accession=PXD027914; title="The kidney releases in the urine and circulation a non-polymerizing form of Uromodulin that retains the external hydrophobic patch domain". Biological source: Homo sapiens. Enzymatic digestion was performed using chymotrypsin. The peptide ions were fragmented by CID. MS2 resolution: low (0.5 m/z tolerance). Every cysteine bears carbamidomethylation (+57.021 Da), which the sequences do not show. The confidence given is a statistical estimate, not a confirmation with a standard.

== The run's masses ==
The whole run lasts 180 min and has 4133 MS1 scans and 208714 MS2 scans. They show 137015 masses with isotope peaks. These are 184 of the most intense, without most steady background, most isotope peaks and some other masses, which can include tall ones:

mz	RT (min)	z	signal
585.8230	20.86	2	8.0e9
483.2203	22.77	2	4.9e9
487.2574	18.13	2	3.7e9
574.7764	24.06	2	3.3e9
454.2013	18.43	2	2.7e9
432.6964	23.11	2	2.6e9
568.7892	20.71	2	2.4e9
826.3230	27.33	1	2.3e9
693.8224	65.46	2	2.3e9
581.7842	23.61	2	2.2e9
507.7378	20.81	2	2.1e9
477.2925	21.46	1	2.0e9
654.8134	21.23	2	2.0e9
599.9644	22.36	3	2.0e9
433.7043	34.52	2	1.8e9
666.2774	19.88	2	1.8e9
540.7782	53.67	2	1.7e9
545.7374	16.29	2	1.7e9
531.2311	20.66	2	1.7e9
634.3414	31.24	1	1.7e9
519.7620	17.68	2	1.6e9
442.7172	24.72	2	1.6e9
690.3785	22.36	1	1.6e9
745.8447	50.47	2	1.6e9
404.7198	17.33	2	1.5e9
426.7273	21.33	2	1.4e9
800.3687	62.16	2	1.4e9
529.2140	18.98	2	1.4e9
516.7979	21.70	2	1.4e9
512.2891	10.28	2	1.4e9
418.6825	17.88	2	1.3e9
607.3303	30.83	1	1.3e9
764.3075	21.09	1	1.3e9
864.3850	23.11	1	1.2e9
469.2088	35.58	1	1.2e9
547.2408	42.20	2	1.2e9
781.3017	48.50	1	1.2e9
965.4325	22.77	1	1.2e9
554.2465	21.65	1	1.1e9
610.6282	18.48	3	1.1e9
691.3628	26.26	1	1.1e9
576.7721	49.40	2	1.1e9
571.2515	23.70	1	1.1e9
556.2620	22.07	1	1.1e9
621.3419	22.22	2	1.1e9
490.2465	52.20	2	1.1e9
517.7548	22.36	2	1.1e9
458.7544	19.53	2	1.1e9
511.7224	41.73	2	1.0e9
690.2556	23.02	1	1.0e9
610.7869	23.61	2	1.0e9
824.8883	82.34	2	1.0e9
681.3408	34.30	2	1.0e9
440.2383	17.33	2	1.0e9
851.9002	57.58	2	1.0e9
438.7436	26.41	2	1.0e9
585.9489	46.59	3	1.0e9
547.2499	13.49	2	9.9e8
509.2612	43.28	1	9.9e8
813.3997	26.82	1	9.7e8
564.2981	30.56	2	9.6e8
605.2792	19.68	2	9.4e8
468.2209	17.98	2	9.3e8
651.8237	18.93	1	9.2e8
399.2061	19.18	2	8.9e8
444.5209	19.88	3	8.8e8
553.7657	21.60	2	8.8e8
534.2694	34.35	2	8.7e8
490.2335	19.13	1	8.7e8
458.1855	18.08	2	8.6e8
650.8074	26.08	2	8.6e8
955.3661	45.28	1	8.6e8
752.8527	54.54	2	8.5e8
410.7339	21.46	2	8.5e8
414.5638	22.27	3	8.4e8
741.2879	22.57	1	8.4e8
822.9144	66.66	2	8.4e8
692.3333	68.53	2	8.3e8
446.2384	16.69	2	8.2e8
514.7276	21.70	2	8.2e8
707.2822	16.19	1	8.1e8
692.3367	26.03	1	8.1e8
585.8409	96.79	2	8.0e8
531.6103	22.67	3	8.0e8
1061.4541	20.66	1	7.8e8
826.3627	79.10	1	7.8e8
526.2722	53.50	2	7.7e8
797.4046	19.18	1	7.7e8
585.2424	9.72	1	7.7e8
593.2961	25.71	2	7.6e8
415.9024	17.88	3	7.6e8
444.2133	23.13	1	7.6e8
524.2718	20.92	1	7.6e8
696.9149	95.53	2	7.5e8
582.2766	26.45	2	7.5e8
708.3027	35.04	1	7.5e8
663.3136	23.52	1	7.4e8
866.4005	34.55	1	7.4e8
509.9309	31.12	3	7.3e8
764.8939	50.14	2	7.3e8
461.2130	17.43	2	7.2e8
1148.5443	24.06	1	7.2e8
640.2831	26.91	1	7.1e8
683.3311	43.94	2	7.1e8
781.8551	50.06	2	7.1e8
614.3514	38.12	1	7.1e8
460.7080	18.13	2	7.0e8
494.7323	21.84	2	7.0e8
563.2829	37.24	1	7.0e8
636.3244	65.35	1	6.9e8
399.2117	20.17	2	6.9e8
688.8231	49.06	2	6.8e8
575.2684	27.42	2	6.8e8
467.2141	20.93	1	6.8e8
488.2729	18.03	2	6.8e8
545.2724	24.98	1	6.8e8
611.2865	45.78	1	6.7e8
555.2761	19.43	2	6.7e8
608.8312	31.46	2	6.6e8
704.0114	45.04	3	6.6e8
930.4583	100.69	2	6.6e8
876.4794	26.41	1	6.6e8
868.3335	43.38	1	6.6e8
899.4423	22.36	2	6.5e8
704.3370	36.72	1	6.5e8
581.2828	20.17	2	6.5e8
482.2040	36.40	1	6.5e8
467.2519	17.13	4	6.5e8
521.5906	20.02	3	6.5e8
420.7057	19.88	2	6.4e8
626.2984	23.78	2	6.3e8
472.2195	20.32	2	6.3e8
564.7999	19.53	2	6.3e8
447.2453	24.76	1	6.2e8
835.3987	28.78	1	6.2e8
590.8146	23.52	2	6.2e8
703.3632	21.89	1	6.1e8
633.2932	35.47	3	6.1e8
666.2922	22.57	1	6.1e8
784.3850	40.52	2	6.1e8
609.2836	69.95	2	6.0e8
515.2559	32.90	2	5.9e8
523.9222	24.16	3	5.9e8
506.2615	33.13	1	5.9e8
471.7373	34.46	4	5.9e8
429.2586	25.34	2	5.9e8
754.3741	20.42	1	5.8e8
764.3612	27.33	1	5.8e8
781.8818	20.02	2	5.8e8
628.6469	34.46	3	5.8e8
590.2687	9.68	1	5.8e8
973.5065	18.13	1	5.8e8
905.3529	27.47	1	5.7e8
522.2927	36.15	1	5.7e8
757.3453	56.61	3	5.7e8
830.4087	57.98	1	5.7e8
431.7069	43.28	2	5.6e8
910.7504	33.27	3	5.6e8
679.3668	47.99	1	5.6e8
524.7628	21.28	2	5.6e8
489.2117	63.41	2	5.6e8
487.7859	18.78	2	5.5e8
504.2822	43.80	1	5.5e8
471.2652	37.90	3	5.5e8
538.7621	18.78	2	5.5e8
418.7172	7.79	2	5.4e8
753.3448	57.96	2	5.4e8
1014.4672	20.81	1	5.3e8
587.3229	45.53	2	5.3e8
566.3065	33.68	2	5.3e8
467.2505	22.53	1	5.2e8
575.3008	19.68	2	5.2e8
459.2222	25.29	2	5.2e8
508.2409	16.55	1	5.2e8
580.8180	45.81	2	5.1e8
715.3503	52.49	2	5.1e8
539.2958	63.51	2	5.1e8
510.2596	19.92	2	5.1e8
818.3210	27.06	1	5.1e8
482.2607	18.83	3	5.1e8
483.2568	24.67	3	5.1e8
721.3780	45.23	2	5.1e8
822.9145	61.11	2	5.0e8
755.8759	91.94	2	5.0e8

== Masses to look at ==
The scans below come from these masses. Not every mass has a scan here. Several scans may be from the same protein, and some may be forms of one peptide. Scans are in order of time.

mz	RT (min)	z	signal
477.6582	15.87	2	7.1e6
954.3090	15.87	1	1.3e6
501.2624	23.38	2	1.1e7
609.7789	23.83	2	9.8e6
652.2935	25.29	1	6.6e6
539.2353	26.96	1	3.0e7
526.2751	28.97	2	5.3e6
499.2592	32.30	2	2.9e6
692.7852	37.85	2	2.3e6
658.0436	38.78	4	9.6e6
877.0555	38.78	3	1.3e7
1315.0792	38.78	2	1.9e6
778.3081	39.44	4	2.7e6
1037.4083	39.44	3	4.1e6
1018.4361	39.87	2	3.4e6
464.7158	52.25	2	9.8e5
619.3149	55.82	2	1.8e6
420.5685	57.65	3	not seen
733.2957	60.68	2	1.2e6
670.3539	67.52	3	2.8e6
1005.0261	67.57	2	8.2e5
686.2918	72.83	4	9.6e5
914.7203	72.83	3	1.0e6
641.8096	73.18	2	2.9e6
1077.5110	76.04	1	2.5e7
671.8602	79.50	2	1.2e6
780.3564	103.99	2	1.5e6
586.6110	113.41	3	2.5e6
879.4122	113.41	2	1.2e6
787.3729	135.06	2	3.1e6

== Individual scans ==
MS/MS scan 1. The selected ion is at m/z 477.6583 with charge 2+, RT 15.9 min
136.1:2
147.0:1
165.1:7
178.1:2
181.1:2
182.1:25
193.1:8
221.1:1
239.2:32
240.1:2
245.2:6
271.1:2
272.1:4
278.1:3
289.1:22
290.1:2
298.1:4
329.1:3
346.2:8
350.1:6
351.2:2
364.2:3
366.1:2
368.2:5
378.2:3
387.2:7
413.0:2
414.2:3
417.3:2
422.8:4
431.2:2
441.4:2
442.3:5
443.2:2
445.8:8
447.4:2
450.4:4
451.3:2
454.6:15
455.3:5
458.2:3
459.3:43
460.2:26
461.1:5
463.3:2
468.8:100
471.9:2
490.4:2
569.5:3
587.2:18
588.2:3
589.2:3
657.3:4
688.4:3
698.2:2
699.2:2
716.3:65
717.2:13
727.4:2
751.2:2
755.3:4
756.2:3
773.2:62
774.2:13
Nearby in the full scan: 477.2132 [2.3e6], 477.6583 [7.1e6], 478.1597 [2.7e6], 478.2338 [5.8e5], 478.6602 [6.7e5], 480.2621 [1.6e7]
Match: CHCEEGY (99%)
From: Low-density lipoprotein receptor-related protein 2 (LRP2, P98164) (or a close relative)
Peak assignments: 136.1 = Imm-Y, 182.1 = y1, 221.1 = y2-H2O, 239.2 = y2, 298.1 = b2, 350.1 = y3-H2O, 351.2 = y3-H2O 13C, 368.2 = y3, 458.2 = b3, 468.8 = prec-H2O++, 587.2 = b4, 588.2 = b4 13C, 657.3 = y5, 698.2 = b5-H2O, 716.3 = b5, 717.2 = b5 13C, 755.3 = b6-H2O, 756.2 = b6-H2O 13C, 773.2 = b6, 774.2 = b6 13C

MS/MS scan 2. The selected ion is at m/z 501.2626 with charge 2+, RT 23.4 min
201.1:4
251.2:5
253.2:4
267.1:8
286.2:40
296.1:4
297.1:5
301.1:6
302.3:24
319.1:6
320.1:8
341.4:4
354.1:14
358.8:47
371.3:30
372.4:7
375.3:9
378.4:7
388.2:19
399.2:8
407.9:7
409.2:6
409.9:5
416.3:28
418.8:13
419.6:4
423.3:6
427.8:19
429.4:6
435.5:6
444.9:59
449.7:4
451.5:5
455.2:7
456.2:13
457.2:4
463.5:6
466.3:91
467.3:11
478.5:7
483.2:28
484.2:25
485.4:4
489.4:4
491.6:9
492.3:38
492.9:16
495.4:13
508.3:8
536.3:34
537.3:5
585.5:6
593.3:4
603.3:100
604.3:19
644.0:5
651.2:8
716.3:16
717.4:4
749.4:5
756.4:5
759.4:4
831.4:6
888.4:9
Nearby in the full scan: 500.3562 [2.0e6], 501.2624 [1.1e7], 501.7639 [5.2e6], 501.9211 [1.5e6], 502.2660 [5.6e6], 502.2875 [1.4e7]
Match: IGDIHGRSF (99%)
From: Low-density lipoprotein receptor-related protein 2 (LRP2, P98164)
Peak assignments: 253.2 = y2, 286.2 = b3, 302.3 = y5++, 358.8 = y6++, 371.3 = a4, 375.3 = b7++, 399.2 = b4, 409.2 = y3, 416.3 = y7++, 418.8 = b8++, 444.9 = y8++, 466.3 = y4, 467.3 = y4 13C, 492.3 = prec-H2O++, 508.3 = a5, 536.3 = b5, 537.3 = b5 13C, 593.3 = b6, 603.3 = y5, 604.3 = y5 13C, 716.3 = y6, 717.4 = y6 13C, 749.4 = b7, 831.4 = y7, 888.4 = y8

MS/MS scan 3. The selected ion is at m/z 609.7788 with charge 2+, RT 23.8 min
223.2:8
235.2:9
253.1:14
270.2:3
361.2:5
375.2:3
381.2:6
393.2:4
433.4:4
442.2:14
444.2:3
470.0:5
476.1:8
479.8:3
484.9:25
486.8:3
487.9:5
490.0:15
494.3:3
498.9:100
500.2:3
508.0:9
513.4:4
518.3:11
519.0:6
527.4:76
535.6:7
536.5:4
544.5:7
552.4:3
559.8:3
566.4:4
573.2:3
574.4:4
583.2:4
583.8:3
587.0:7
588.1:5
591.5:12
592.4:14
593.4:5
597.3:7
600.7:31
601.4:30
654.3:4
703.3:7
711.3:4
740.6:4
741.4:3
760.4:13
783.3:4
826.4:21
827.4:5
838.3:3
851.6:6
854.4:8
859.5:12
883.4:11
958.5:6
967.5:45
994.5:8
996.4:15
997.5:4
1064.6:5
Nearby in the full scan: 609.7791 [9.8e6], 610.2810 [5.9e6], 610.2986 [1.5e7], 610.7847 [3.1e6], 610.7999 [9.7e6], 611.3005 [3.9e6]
Match: SHRTDNDGLGF (99%)
From: Low-density lipoprotein receptor-related protein 2 (LRP2, P98164)
Peak assignments: 223.2 = y2, 375.2 = y4-H2O, 381.2 = b3, 393.2 = y4, 442.2 = b8++, 498.9 = b9++, 527.4 = b10++, 597.3 = b5, 600.7 = prec-H2O++, 711.3 = b6, 826.4 = b7, 827.4 = b7 13C, 838.3 = y8, 883.4 = b8, 994.5 = y9, 996.4 = b9, 997.5 = b9 13C

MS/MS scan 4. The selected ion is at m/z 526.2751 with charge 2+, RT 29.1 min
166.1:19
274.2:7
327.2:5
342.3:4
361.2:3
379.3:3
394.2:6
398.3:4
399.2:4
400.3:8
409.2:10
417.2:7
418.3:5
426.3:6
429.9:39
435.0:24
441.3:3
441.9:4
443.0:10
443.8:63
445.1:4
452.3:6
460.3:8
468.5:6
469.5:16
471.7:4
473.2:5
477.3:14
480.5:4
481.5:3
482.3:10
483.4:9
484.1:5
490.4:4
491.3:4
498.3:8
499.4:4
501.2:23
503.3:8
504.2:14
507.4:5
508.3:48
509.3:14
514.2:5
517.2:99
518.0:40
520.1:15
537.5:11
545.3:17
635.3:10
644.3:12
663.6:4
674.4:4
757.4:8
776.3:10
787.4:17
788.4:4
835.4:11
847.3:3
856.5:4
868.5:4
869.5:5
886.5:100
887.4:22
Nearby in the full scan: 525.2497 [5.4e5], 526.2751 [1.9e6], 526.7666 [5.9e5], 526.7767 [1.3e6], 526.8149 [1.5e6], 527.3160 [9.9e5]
Match: TDTVQNKVF (98%)
From: Low-density lipoprotein receptor-related protein 2 (LRP2, P98164)
Peak assignments: 166.1 = y1, 399.2 = b4-H2O, 417.2 = b4, 443.8 = b8++, 507.4 = y4, 517.2 = prec-H2O++, 545.3 = b5, 635.3 = y5, 787.4 = b7, 788.4 = b7 13C, 835.4 = y7, 868.5 = b8-H2O, 869.5 = b8-NH3, 886.5 = b8, 887.4 = b8 13C

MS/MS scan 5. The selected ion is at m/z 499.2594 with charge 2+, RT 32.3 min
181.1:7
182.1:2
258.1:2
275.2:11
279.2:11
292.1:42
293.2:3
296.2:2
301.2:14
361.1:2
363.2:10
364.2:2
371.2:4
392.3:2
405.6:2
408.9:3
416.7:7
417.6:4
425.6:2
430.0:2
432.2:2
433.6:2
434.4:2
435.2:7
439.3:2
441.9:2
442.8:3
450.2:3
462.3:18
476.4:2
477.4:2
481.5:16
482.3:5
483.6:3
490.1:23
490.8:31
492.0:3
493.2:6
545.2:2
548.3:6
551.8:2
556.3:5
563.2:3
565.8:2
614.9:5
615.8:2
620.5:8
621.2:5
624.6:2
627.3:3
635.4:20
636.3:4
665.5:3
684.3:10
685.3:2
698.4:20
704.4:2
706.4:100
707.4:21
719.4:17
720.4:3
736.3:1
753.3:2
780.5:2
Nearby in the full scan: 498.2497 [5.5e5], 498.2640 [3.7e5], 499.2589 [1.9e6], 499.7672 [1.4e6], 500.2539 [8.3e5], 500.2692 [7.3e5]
Match: YQASLRPY (99%)
From: Low-density lipoprotein receptor-related protein 2 (LRP2, P98164)
Peak assignments: 279.2 = y2, 292.1 = b2, 363.2 = b3, 364.2 = b3 13C, 435.2 = y3, 450.2 = b4, 490.1 = prec-H2O++, 545.2 = b5-H2O, 548.3 = y4, 563.2 = b5, 635.4 = y5, 636.3 = y5 13C, 706.4 = y6, 707.4 = y6 13C, 719.4 = b6, 720.4 = b6 13C

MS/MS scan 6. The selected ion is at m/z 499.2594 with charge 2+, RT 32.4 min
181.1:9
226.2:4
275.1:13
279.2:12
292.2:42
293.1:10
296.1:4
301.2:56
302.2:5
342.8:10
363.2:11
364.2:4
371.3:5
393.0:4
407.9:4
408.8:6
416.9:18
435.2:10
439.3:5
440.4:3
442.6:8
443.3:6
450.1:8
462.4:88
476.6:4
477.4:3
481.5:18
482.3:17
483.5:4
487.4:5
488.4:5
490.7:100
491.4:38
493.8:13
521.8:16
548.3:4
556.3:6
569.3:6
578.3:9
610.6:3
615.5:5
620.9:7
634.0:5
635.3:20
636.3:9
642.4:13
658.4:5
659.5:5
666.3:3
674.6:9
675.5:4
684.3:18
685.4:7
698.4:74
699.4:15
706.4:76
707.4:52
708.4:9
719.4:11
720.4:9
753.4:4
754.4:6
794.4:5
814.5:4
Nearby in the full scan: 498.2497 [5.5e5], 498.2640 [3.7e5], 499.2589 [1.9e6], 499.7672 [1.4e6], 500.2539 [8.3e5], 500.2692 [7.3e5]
Same precursor as scan 5 and at about the same time. Recurring here: scan 5's b2, b3, b6, y2, y3, y4, y5 and y6.
Match: YQASLRPY (99%)
From: Low-density lipoprotein receptor-related protein 2 (LRP2, P98164)
Peak assignments: 275.1 = b2-NH3, 279.2 = y2, 292.2 = b2, 363.2 = b3, 364.2 = b3 13C, 435.2 = y3, 490.7 = prec-H2O++, 548.3 = y4, 635.3 = y5, 636.3 = y5 13C, 706.4 = y6, 719.4 = b6

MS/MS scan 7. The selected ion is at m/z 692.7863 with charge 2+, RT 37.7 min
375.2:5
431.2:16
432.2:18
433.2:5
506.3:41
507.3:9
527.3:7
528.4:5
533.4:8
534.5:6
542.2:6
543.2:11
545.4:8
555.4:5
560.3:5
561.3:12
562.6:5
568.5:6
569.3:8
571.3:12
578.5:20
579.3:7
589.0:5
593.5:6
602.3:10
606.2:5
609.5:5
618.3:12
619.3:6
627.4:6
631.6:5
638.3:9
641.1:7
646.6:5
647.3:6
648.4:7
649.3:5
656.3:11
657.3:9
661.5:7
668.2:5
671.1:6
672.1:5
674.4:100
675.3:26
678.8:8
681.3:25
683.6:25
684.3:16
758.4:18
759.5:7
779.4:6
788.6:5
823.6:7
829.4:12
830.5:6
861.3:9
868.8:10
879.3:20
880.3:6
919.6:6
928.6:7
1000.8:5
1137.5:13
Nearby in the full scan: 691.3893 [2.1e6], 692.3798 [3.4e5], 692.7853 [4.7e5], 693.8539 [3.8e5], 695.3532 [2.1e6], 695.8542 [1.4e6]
Match: SCGN(+0.98)GECIPRAY (95%)
From: Low-density lipoprotein receptor-related protein 2 (LRP2, P98164)
Peak assignments: 506.3 = y4, 507.3 = y4 13C, 602.3 = y5-NH3 or b11++, 606.2 = b6, 683.6 = prec-H2O++, 779.4 = y6, 861.3 = b8-H2O, 879.3 = b8, 880.3 = b8 13C, 1137.5 = y10

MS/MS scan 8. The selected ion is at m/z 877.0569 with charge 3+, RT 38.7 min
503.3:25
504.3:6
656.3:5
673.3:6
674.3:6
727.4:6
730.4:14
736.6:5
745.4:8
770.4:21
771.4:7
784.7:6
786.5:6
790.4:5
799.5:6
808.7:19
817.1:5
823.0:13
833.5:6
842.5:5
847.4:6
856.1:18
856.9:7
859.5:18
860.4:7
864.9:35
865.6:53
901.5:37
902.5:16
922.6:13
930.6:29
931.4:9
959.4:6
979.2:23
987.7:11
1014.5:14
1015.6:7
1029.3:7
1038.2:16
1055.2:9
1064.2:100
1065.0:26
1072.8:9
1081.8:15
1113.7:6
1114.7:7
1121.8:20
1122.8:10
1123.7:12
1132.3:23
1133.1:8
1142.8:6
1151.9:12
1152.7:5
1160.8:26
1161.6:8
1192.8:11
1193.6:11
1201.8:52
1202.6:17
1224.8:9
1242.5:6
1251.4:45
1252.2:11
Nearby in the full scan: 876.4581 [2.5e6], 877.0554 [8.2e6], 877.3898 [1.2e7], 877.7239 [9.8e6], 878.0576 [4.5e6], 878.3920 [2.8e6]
Match: KVCDGILDCPGREDEN(+0.98)NTSTGKY (85%); else KVCDGILDCPGREDENN(+0.98)TSTGKY (10%)
From: Low-density lipoprotein receptor-related protein 2 (LRP2, P98164)
Peak assignments, taking the likeliest candidate: 503.3 = b4, 504.3 = b4 13C, 673.3 = b6, 736.6 = y13++, 770.4 = y7, 771.4 = y7 13C, 786.5 = b7, 808.7 = b14++, 864.9 = y15++, 901.5 = b8, 902.5 = b8 13C, 922.6 = y16++, 930.6 = b16++, 979.2 = y17++, 987.7 = b17++, 1014.5 = y9, 1015.6 = y9 13C, 1038.2 = b18++, 1055.2 = y19-H2O++, 1064.2 = y19++, 1081.8 = b19++, 1121.8 = y20++, 1132.3 = b20++, 1160.8 = b21++, 1201.8 = y21++, 1224.8 = b22++, 1251.4 = y22++

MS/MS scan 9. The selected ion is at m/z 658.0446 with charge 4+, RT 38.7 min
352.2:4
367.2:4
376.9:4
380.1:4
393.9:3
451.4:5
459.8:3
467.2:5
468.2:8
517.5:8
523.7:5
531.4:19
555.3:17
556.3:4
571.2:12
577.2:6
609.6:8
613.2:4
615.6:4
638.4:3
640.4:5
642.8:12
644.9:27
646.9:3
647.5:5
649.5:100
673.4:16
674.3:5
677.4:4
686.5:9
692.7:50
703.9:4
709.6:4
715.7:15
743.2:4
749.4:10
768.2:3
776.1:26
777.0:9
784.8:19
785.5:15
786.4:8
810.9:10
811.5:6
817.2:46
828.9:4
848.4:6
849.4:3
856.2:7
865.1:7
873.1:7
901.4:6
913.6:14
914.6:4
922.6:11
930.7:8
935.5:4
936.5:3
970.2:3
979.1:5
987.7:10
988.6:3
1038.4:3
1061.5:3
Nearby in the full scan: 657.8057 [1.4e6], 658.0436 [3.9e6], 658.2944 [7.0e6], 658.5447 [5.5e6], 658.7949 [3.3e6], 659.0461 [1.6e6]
Same neutral mass as scan 8, at another charge and at about the same time. Recurring here: scan 8's b6, b8, b17++ and y16++.
Match: KVCDGILDCPGREDEN(+0.98)NTSTGKY (65%); else KVCDGILDCPGREDENN(+0.98)TSTGKY (30%)
From: Low-density lipoprotein receptor-related protein 2 (LRP2, P98164)
Peak assignments, taking the likeliest candidate: 367.2 = y3, 468.2 = y4, 531.4 = b9++, 555.3 = y5, 556.3 = y5 13C, 673.4 = b6, 674.3 = b6 13C, 686.5 = b12++, 692.7 = b18+++, 776.1 = y14-H2O++, 784.8 = y14++, 817.2 = b22+++, 901.4 = b8, 922.6 = y16++, 987.7 = b17++, 1061.5 = b9

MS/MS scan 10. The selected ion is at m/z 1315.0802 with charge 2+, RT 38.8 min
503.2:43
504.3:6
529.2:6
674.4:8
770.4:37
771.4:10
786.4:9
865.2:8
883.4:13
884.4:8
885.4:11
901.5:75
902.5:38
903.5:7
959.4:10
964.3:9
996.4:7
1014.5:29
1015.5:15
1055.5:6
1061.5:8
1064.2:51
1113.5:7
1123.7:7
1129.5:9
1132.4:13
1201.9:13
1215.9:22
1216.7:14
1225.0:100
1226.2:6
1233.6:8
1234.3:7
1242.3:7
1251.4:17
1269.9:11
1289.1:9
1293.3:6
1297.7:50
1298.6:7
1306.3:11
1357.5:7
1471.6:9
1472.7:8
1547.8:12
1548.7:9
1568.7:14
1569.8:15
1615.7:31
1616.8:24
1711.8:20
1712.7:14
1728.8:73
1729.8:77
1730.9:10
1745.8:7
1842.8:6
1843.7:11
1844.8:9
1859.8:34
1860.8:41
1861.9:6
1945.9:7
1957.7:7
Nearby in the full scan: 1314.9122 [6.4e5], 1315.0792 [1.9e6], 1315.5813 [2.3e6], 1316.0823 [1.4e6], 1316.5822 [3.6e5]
Same neutral mass as scan 8, in a different charge state and at about the same time. Recurring here: that scan's b4, b7, b8, y7, y9, y15++, y19++ and y22++.
Match: KVCDGILDCPGREDEN(+0.98)NTSTGKY (98%)
From: Low-density lipoprotein receptor-related protein 2 (LRP2, P98164)
Peak assignments: 503.2 = b4, 504.3 = b4 13C, 770.4 = y7, 771.4 = y7 13C, 786.4 = b7, 865.2 = y15++, 883.4 = b8-H2O, 885.4 = y8, 901.5 = b8, 902.5 = b8 13C, 996.4 = y9-H2O, 1014.5 = y9, 1015.5 = y9 13C, 1061.5 = b9, 1064.2 = y19++, 1129.5 = y10, 1242.3 = y22-H2O++, 1251.4 = y22++, 1306.3 = prec-H2O++, 1471.6 = y13, 1472.7 = y13 13C, 1568.7 = y14, 1569.8 = y14 13C, 1615.7 = b14, 1616.8 = b14 13C, 1711.8 = y15-NH3, 1712.7 = y15-NH3 13C, 1728.8 = y15, 1729.8 = y15 13C, 1842.8 = b16-NH3, 1843.7 = y16, 1844.8 = y16 13C, 1859.8 = b16, 1860.8 = b16 13C, 1945.9 = a17

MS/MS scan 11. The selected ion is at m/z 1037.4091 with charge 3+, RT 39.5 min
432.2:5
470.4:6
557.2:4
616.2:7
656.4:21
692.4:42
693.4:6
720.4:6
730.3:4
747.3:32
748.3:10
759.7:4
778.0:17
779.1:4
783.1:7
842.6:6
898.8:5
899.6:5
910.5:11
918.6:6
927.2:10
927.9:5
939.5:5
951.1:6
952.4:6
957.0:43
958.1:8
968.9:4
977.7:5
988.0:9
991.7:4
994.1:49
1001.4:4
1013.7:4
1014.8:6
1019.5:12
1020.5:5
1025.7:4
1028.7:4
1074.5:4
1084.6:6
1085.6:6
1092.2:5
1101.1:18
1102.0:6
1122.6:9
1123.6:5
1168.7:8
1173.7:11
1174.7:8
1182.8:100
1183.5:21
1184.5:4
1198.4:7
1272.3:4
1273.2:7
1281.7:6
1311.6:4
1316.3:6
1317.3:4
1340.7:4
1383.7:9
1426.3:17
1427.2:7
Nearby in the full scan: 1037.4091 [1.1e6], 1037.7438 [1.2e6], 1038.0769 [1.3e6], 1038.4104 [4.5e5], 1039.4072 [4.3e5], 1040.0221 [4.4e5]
Match: RCDHVRDCPDGADENDCQYPTCEQL (99%)
From: Low-density lipoprotein receptor-related protein 2 (LRP2, P98164)
Peak assignments: 432.2 = b3, 656.4 = b10++, 720.4 = b12++, 730.3 = y6-NH3, 747.3 = y6, 748.3 = y6 13C, 778.0 = b13++, 899.6 = b15++, 910.5 = y7, 939.5 = b7, 957.0 = b16++, 994.1 = b24+++, 1101.1 = b18++, 1182.8 = b19++, 1198.4 = y9, 1311.6 = b10, 1426.3 = b23++

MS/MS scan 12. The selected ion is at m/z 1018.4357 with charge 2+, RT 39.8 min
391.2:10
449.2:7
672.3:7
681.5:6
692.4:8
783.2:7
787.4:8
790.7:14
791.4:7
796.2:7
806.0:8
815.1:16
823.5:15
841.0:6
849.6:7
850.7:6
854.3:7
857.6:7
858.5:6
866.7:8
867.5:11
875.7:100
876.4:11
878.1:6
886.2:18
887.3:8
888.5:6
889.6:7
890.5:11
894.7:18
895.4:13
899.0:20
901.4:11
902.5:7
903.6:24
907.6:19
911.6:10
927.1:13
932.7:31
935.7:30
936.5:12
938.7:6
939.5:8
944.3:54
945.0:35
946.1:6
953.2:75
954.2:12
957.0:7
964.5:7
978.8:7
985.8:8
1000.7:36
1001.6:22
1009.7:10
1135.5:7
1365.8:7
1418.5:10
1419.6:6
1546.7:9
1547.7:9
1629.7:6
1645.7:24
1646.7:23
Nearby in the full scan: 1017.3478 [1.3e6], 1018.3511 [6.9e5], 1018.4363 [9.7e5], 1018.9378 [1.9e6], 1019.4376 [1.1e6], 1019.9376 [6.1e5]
Match: ATNPCKDNNGGCEQVCVL (99%)
From: Low-density lipoprotein receptor-related protein 2 (LRP2, P98164)
Peak assignments: 391.2 = y3, 672.3 = b6, 787.4 = b7, 823.5 = b15++, 875.7 = y15++, 890.5 = y7-NH3, 901.4 = b8, 902.5 = b8 13C, 903.6 = b16++, 907.6 = y7, 932.7 = y16++, 953.2 = b17++, 964.5 = y8, 1009.7 = prec-H2O++, 1135.5 = y10, 1418.5 = b13, 1419.6 = b13 13C, 1546.7 = b14, 1547.7 = b14 13C, 1645.7 = b15, 1646.7 = b15 13C

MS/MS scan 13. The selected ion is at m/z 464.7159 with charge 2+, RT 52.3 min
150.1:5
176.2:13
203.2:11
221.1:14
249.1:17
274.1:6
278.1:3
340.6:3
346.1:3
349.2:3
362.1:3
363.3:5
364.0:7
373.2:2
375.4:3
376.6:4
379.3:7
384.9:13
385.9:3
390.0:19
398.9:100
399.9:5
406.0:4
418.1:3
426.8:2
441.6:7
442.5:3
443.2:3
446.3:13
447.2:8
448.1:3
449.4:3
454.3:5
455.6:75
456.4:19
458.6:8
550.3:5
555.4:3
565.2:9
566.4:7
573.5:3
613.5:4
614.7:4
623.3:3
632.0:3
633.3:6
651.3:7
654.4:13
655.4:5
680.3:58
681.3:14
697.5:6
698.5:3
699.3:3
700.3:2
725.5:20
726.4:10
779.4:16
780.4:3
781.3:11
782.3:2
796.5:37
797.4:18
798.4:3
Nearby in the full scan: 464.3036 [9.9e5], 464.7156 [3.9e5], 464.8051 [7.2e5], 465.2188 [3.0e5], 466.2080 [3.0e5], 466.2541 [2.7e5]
Match: FTDWTKM (99%)
From: Low-density lipoprotein receptor-related protein 2 (LRP2, P98164)
Peak assignments: 150.1 = y1, 221.1 = a2, 249.1 = b2, 278.1 = y2, 346.1 = b3-H2O, 362.1 = y3-NH3, 379.3 = y3, 455.6 = prec-H2O++, 550.3 = b4, 565.2 = y4, 623.3 = a5, 633.3 = b5-H2O, 651.3 = b5, 680.3 = y5, 681.3 = y5 13C, 779.4 = b6, 780.4 = b6 13C, 781.3 = y6, 782.3 = y6 13C

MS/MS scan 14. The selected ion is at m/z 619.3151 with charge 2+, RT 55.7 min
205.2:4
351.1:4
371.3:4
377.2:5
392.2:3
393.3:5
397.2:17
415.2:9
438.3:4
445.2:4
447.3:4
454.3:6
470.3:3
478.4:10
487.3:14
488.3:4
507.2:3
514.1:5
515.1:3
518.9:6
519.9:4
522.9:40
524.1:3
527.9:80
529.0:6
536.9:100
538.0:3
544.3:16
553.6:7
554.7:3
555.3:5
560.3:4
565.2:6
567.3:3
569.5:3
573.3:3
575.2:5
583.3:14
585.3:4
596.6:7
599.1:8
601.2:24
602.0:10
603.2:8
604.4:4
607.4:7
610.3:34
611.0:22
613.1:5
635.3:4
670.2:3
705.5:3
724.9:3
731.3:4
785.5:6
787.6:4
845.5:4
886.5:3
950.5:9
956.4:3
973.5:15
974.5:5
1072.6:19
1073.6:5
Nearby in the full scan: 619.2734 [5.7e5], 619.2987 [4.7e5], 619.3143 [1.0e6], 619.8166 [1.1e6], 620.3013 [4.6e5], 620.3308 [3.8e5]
Compared with scan 4, the neutral mass is about 186.08 Da heavier. Shared peaks include that scan's y4 and y5. Shifted by that mass, divided by the ion's charge: that scan's b4 to 603.2 (b5 here), b5 to 731.3 (b6 here), b7 to 973.5 (b8 here), b8 to 1072.6 (b9 here), b8++ to 536.9 (b9++ here).
Match: WTDTVQNKVF (99%)
From: Low-density lipoprotein receptor-related protein 2 (LRP2, P98164)
Peak assignments: 393.3 = y3, 487.3 = b8++ or b4-NH3, 507.2 = y4, 527.9 = b9-H2O++, 536.9 = b9++, 585.3 = b5-H2O, 603.2 = b5, 604.4 = b5 13C, 610.3 = prec-H2O++, 635.3 = y5, 731.3 = b6, 845.5 = b7, 950.5 = y8, 956.4 = b8-NH3, 973.5 = b8, 974.5 = b8 13C, 1072.6 = b9, 1073.6 = b9 13C

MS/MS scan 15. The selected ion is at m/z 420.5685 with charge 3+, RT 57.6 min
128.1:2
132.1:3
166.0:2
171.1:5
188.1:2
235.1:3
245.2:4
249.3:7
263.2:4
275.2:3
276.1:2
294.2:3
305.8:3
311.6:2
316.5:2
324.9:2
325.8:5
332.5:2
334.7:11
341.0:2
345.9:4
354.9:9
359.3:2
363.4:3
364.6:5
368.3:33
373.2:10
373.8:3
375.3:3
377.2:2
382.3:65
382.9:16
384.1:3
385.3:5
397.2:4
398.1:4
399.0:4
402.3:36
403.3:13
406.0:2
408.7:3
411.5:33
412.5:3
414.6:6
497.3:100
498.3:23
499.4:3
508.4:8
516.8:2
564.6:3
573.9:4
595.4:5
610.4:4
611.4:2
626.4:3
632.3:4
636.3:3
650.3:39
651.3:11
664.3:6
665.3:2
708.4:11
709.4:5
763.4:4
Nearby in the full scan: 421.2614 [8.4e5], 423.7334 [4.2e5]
Match: VVHGGSLIPHPF (90%)
From: Low-density lipoprotein receptor-related protein 2 (LRP2, P98164)
Peak assignments: 166.0 = y1, 171.1 = a2, 263.2 = y2, 354.9 = y10+++, 373.2 = b8-H2O++, 382.3 = b8++ or y3-H2O, 497.3 = y4, 498.3 = y4 13C, 610.4 = y5, 650.3 = b7, 651.3 = b7 13C, 763.4 = b8

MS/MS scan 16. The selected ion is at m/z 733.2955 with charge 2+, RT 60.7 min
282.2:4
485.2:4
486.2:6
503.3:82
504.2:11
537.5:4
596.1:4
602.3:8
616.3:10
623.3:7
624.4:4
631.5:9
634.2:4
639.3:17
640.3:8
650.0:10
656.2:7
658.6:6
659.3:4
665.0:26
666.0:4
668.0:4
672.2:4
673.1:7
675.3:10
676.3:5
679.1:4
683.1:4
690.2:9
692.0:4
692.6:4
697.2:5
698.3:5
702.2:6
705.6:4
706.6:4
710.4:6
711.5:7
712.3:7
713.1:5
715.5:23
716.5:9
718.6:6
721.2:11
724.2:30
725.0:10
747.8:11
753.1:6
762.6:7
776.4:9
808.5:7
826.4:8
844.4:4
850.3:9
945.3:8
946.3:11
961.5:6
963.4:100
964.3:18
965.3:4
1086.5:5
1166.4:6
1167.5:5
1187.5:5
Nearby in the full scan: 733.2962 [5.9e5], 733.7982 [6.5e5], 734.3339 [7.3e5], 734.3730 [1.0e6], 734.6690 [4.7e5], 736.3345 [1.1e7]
Match: CQSEGQCIPNSW (90%)
From: Low-density lipoprotein receptor-related protein 2 (LRP2, P98164)
Peak assignments: 485.2 = y4-H2O, 486.2 = y4-NH3, 503.3 = y4, 504.2 = y4 13C, 616.3 = y5, 672.2 = b6-H2O, 690.2 = b6, 724.2 = prec-H2O++, 776.4 = y6, 850.3 = b7, 945.3 = b8-H2O, 946.3 = b8-NH3, 961.5 = y8, 963.4 = b8, 964.3 = b8 13C

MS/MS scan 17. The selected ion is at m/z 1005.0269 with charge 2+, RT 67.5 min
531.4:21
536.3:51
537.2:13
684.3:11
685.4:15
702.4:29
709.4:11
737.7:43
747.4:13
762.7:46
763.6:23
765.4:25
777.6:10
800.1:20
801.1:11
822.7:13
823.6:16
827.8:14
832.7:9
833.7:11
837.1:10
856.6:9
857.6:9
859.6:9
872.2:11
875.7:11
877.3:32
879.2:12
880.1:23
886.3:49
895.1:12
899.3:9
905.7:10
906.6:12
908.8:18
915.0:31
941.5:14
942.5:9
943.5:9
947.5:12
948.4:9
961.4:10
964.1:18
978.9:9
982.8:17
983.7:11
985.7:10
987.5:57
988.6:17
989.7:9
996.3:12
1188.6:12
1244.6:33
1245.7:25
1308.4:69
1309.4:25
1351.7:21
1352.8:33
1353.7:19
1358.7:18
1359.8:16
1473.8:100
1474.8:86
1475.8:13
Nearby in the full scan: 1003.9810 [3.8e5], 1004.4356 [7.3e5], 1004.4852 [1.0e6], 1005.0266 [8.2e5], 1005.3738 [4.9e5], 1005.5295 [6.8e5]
Match: ITENLGHPRGIAVDPTVGY (90%)
From: Low-density lipoprotein receptor-related protein 2 (LRP2, P98164)
Peak assignments: 536.3 = y5, 537.2 = y5 13C, 747.4 = b7-H2O, 765.4 = b7, 833.7 = y16++, 886.3 = b17++, 915.0 = b18++, 996.3 = prec-H2O++, 1188.6 = b11, 1244.6 = y12, 1245.7 = y12 13C, 1358.7 = b13, 1359.8 = b13 13C, 1473.8 = b14, 1474.8 = b14 13C

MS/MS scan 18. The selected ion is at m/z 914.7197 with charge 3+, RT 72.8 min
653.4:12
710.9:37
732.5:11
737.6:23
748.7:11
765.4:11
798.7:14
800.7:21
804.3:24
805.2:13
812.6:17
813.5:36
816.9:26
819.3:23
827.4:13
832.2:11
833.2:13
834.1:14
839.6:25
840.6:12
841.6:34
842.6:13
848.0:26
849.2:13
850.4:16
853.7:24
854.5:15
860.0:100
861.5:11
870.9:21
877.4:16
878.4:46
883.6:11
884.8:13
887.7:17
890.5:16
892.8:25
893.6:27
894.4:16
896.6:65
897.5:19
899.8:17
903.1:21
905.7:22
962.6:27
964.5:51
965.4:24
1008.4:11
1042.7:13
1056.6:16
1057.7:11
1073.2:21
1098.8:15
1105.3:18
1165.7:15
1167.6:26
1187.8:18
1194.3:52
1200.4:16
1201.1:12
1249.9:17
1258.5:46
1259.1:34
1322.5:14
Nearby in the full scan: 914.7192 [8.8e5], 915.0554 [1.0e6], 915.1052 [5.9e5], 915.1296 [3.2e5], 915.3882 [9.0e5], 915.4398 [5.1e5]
Match: KVDCRDSSDEIN(+0.98)CTEICLHNEF (95%)
From: Low-density lipoprotein receptor-related protein 2 (LRP2, P98164)
Peak assignments: 653.4 = b11++, 710.9 = b12++, 819.3 = y6, 841.6 = b14++, 860.0 = b21+++, 861.5 = b7, 962.6 = b16++, 1042.7 = y17++ or b17++, 1167.6 = b19++, 1200.4 = y19++, 1258.5 = y20++, 1322.5 = y10

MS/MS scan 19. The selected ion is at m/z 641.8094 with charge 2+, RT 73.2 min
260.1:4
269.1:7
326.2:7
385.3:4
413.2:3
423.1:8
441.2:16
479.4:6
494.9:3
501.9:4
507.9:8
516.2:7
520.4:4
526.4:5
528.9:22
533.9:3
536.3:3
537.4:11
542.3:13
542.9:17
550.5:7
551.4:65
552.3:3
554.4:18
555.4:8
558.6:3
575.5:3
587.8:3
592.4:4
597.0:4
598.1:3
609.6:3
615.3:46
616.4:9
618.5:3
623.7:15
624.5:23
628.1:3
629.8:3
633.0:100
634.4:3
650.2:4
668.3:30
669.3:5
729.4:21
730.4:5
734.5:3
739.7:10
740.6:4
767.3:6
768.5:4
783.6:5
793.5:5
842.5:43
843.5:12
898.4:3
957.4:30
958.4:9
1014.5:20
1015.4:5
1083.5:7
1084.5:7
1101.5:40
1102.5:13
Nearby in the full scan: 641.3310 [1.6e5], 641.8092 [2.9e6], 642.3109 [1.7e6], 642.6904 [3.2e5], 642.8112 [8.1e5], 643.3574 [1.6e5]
Match: RIDMVNLDGSY (99%)
From: Low-density lipoprotein receptor-related protein 2 (LRP2, P98164)
Peak assignments: 269.1 = y2, 326.2 = y3, 385.3 = b3, 423.1 = y4-H2O, 441.2 = y4, 516.2 = b4, 536.3 = y5-H2O, 551.4 = b10++, 554.4 = y5, 555.4 = y5 13C, 615.3 = b5, 616.4 = b5 13C, 633.0 = prec-H2O++, 650.2 = y6-H2O, 668.3 = y6, 669.3 = y6 13C, 729.4 = b6, 730.4 = b6 13C, 767.3 = y7, 842.5 = b7, 843.5 = b7 13C, 898.4 = y8, 957.4 = b8, 958.4 = b8 13C, 1014.5 = b9, 1015.4 = b9 13C, 1083.5 = b10-H2O, 1101.5 = b10, 1102.5 = b10 13C

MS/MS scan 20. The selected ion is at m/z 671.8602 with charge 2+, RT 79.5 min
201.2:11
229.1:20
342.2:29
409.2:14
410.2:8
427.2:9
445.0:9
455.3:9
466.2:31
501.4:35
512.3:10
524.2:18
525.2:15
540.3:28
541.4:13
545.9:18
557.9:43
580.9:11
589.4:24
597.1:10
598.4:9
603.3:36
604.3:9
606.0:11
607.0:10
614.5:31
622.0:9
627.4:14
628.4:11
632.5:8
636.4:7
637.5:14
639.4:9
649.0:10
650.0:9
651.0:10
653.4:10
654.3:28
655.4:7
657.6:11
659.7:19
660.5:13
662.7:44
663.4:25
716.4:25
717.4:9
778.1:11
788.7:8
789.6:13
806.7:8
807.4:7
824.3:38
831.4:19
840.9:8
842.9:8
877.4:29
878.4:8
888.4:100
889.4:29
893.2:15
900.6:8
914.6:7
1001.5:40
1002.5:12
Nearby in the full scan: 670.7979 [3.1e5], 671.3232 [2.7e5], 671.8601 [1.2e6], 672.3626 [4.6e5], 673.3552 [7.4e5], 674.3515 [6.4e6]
Compared with scan 2, this peptide measures about 341.20 Da heavier. The peaks in common include that scan's y3, y4, y5, y6, y7 and y8. Shifted by that mass: that scan's b3 to 627.4 (b6 here), b5 to 877.4 (b8 here).
Match: DLLIGDIHGRSF (99%)
From: Low-density lipoprotein receptor-related protein 2 (LRP2, P98164)
Peak assignments: 229.1 = b2, 342.2 = b3, 409.2 = y3, 427.2 = a4, 455.3 = b4, 466.2 = y4, 501.4 = y9++, 512.3 = b5, 557.9 = y10++, 603.3 = y5, 604.3 = y5 13C, 614.5 = y11++, 627.4 = b6, 662.7 = prec-H2O++, 716.4 = y6, 717.4 = y6 13C, 831.4 = y7, 877.4 = b8, 878.4 = b8 13C, 888.4 = y8, 889.4 = y8 13C, 1001.5 = y9, 1002.5 = y9 13C

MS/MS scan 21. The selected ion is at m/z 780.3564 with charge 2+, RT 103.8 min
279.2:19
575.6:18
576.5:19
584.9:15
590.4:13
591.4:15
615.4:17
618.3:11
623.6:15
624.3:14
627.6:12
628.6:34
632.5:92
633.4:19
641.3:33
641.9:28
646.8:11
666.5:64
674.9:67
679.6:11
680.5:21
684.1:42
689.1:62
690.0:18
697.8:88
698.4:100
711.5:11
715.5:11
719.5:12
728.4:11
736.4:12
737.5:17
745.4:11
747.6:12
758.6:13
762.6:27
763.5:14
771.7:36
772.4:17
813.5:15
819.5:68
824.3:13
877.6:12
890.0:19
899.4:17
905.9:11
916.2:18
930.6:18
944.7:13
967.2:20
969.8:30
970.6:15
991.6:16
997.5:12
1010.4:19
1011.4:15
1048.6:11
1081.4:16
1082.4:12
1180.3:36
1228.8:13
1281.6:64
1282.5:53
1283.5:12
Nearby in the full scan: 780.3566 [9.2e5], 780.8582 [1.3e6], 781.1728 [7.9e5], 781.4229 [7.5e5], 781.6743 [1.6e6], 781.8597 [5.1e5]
Match: CKAN(+0.98)DSFGEASIIF (90%)
From: Low-density lipoprotein receptor-related protein 2 (LRP2, P98164)
Peak assignments: 279.2 = y2, 590.4 = b5, 641.3 = b12++, 697.8 = b13++, 736.4 = y7, 771.7 = prec-H2O++, 824.3 = b7, 1010.4 = b9, 1011.4 = b9 13C, 1081.4 = b10, 1082.4 = b10 13C, 1281.6 = b12, 1282.5 = b12 13C

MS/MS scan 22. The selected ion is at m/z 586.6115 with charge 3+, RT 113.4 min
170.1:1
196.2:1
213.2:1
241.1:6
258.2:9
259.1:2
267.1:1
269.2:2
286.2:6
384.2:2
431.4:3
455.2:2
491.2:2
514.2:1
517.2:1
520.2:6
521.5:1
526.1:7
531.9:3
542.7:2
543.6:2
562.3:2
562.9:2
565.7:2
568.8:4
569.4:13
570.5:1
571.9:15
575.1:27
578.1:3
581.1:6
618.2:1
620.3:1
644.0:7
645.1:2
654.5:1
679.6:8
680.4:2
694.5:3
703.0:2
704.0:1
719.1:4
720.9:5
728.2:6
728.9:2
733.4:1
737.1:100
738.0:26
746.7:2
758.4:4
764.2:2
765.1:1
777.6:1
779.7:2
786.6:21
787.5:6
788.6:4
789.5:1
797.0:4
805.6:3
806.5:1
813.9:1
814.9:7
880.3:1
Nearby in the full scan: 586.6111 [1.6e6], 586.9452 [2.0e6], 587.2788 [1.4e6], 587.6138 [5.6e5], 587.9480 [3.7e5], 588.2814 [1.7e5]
Match: WVDAYFDKIEHSTF (99%)
From: Low-density lipoprotein receptor-related protein 2 (LRP2, P98164)
Peak assignments: 258.2 = a2, 286.2 = b2, 431.4 = y7++, 562.3 = y9++, 644.0 = y10++, 679.6 = y11++, 737.1 = y12++, 786.6 = y13++, 797.0 = b13++

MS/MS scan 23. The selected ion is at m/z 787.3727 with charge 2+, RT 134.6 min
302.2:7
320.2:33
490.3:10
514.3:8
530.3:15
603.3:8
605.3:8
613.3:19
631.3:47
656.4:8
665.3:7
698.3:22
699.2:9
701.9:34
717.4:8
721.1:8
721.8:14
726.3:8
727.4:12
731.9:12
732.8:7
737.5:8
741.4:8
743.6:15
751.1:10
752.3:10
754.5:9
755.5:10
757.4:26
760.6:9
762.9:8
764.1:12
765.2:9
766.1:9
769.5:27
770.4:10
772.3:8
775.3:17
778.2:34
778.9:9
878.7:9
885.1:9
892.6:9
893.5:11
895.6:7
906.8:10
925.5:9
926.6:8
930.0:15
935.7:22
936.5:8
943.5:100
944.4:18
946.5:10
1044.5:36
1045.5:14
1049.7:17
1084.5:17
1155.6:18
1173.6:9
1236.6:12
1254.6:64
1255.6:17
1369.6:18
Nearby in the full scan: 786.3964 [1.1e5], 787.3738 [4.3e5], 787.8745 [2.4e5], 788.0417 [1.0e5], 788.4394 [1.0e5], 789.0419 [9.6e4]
Match: N(+0.98)VSVETPENLAVDW (95%)
From: Low-density lipoprotein receptor-related protein 2 (LRP2, P98164)
Peak assignments: 320.2 = y2, 490.3 = y4, 530.3 = b5, 613.3 = b6-H2O, 631.3 = b6, 717.4 = y6, 778.2 = prec-H2O++, 925.5 = y8-H2O, 943.5 = y8, 944.4 = y8 13C, 1044.5 = y9, 1045.5 = y9 13C, 1084.5 = b10, 1155.6 = b11, 1173.6 = y10, 1236.6 = b12-H2O, 1254.6 = b12, 1369.6 = b13

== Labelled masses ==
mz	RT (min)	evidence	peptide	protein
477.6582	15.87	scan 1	CHCEEGY	LRP2 (or a close relative)
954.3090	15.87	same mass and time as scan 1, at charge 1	CHCEEGY	LRP2 (or a close relative)
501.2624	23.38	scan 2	IGDIHGRSF	LRP2
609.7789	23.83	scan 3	SHRTDNDGLGF	LRP2
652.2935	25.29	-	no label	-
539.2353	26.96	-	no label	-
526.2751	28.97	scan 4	TDTVQNKVF	LRP2
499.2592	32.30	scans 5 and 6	YQASLRPY	LRP2
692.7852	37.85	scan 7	SCGN(+0.98)GECIPRAY	LRP2
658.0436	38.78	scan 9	KVCDGILDCPGREDEN(+0.98)NTSTGKY (site uncertain)	LRP2
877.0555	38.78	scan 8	KVCDGILDCPGREDEN(+0.98)NTSTGKY (site uncertain)	LRP2
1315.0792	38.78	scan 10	KVCDGILDCPGREDEN(+0.98)NTSTGKY	LRP2
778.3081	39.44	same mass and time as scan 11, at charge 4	RCDHVRDCPDGADENDCQYPTCEQL	LRP2
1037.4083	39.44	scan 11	RCDHVRDCPDGADENDCQYPTCEQL	LRP2
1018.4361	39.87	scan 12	ATNPCKDNNGGCEQVCVL	LRP2
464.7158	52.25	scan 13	FTDWTKM	LRP2
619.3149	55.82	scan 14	WTDTVQNKVF	LRP2
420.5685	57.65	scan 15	VVHGGSLIPHPF	LRP2
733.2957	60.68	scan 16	CQSEGQCIPNSW	LRP2
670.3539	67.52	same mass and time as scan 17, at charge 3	ITENLGHPRGIAVDPTVGY	LRP2
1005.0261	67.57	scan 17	ITENLGHPRGIAVDPTVGY	LRP2
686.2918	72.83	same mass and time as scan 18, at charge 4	KVDCRDSSDEIN(+0.98)CTEICLHNEF	LRP2
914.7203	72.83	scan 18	KVDCRDSSDEIN(+0.98)CTEICLHNEF	LRP2
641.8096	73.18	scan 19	RIDMVNLDGSY	LRP2
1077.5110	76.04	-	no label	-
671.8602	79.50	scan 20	DLLIGDIHGRSF	LRP2
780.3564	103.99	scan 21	CKAN(+0.98)DSFGEASIIF	LRP2
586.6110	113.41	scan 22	WVDAYFDKIEHSTF	LRP2
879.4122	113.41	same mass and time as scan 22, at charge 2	WVDAYFDKIEHSTF	LRP2
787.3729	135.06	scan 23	N(+0.98)VSVETPENLAVDW	LRP2

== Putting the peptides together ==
- Scans 1, 2, 3, 4, 5, 6, 7, 8, 9, 10, 11, 12, 13, 14, 15, 16, 17, 18, 19, 20, 21, 22 and 23: 20 peptides of Low-density lipoprotein receptor-related protein 2 (LRP2, P98164). These scans cover residues 74-85, 126-150, 167-200, 284-306, 371-377, 385-398, 403-414, 440-449, 463-476, 490-500, 505-523, 594-605, 616-622, 639-646, 659-687 and 886-899 of its 4655 residues. 1 of the peptides could also come from a close relative.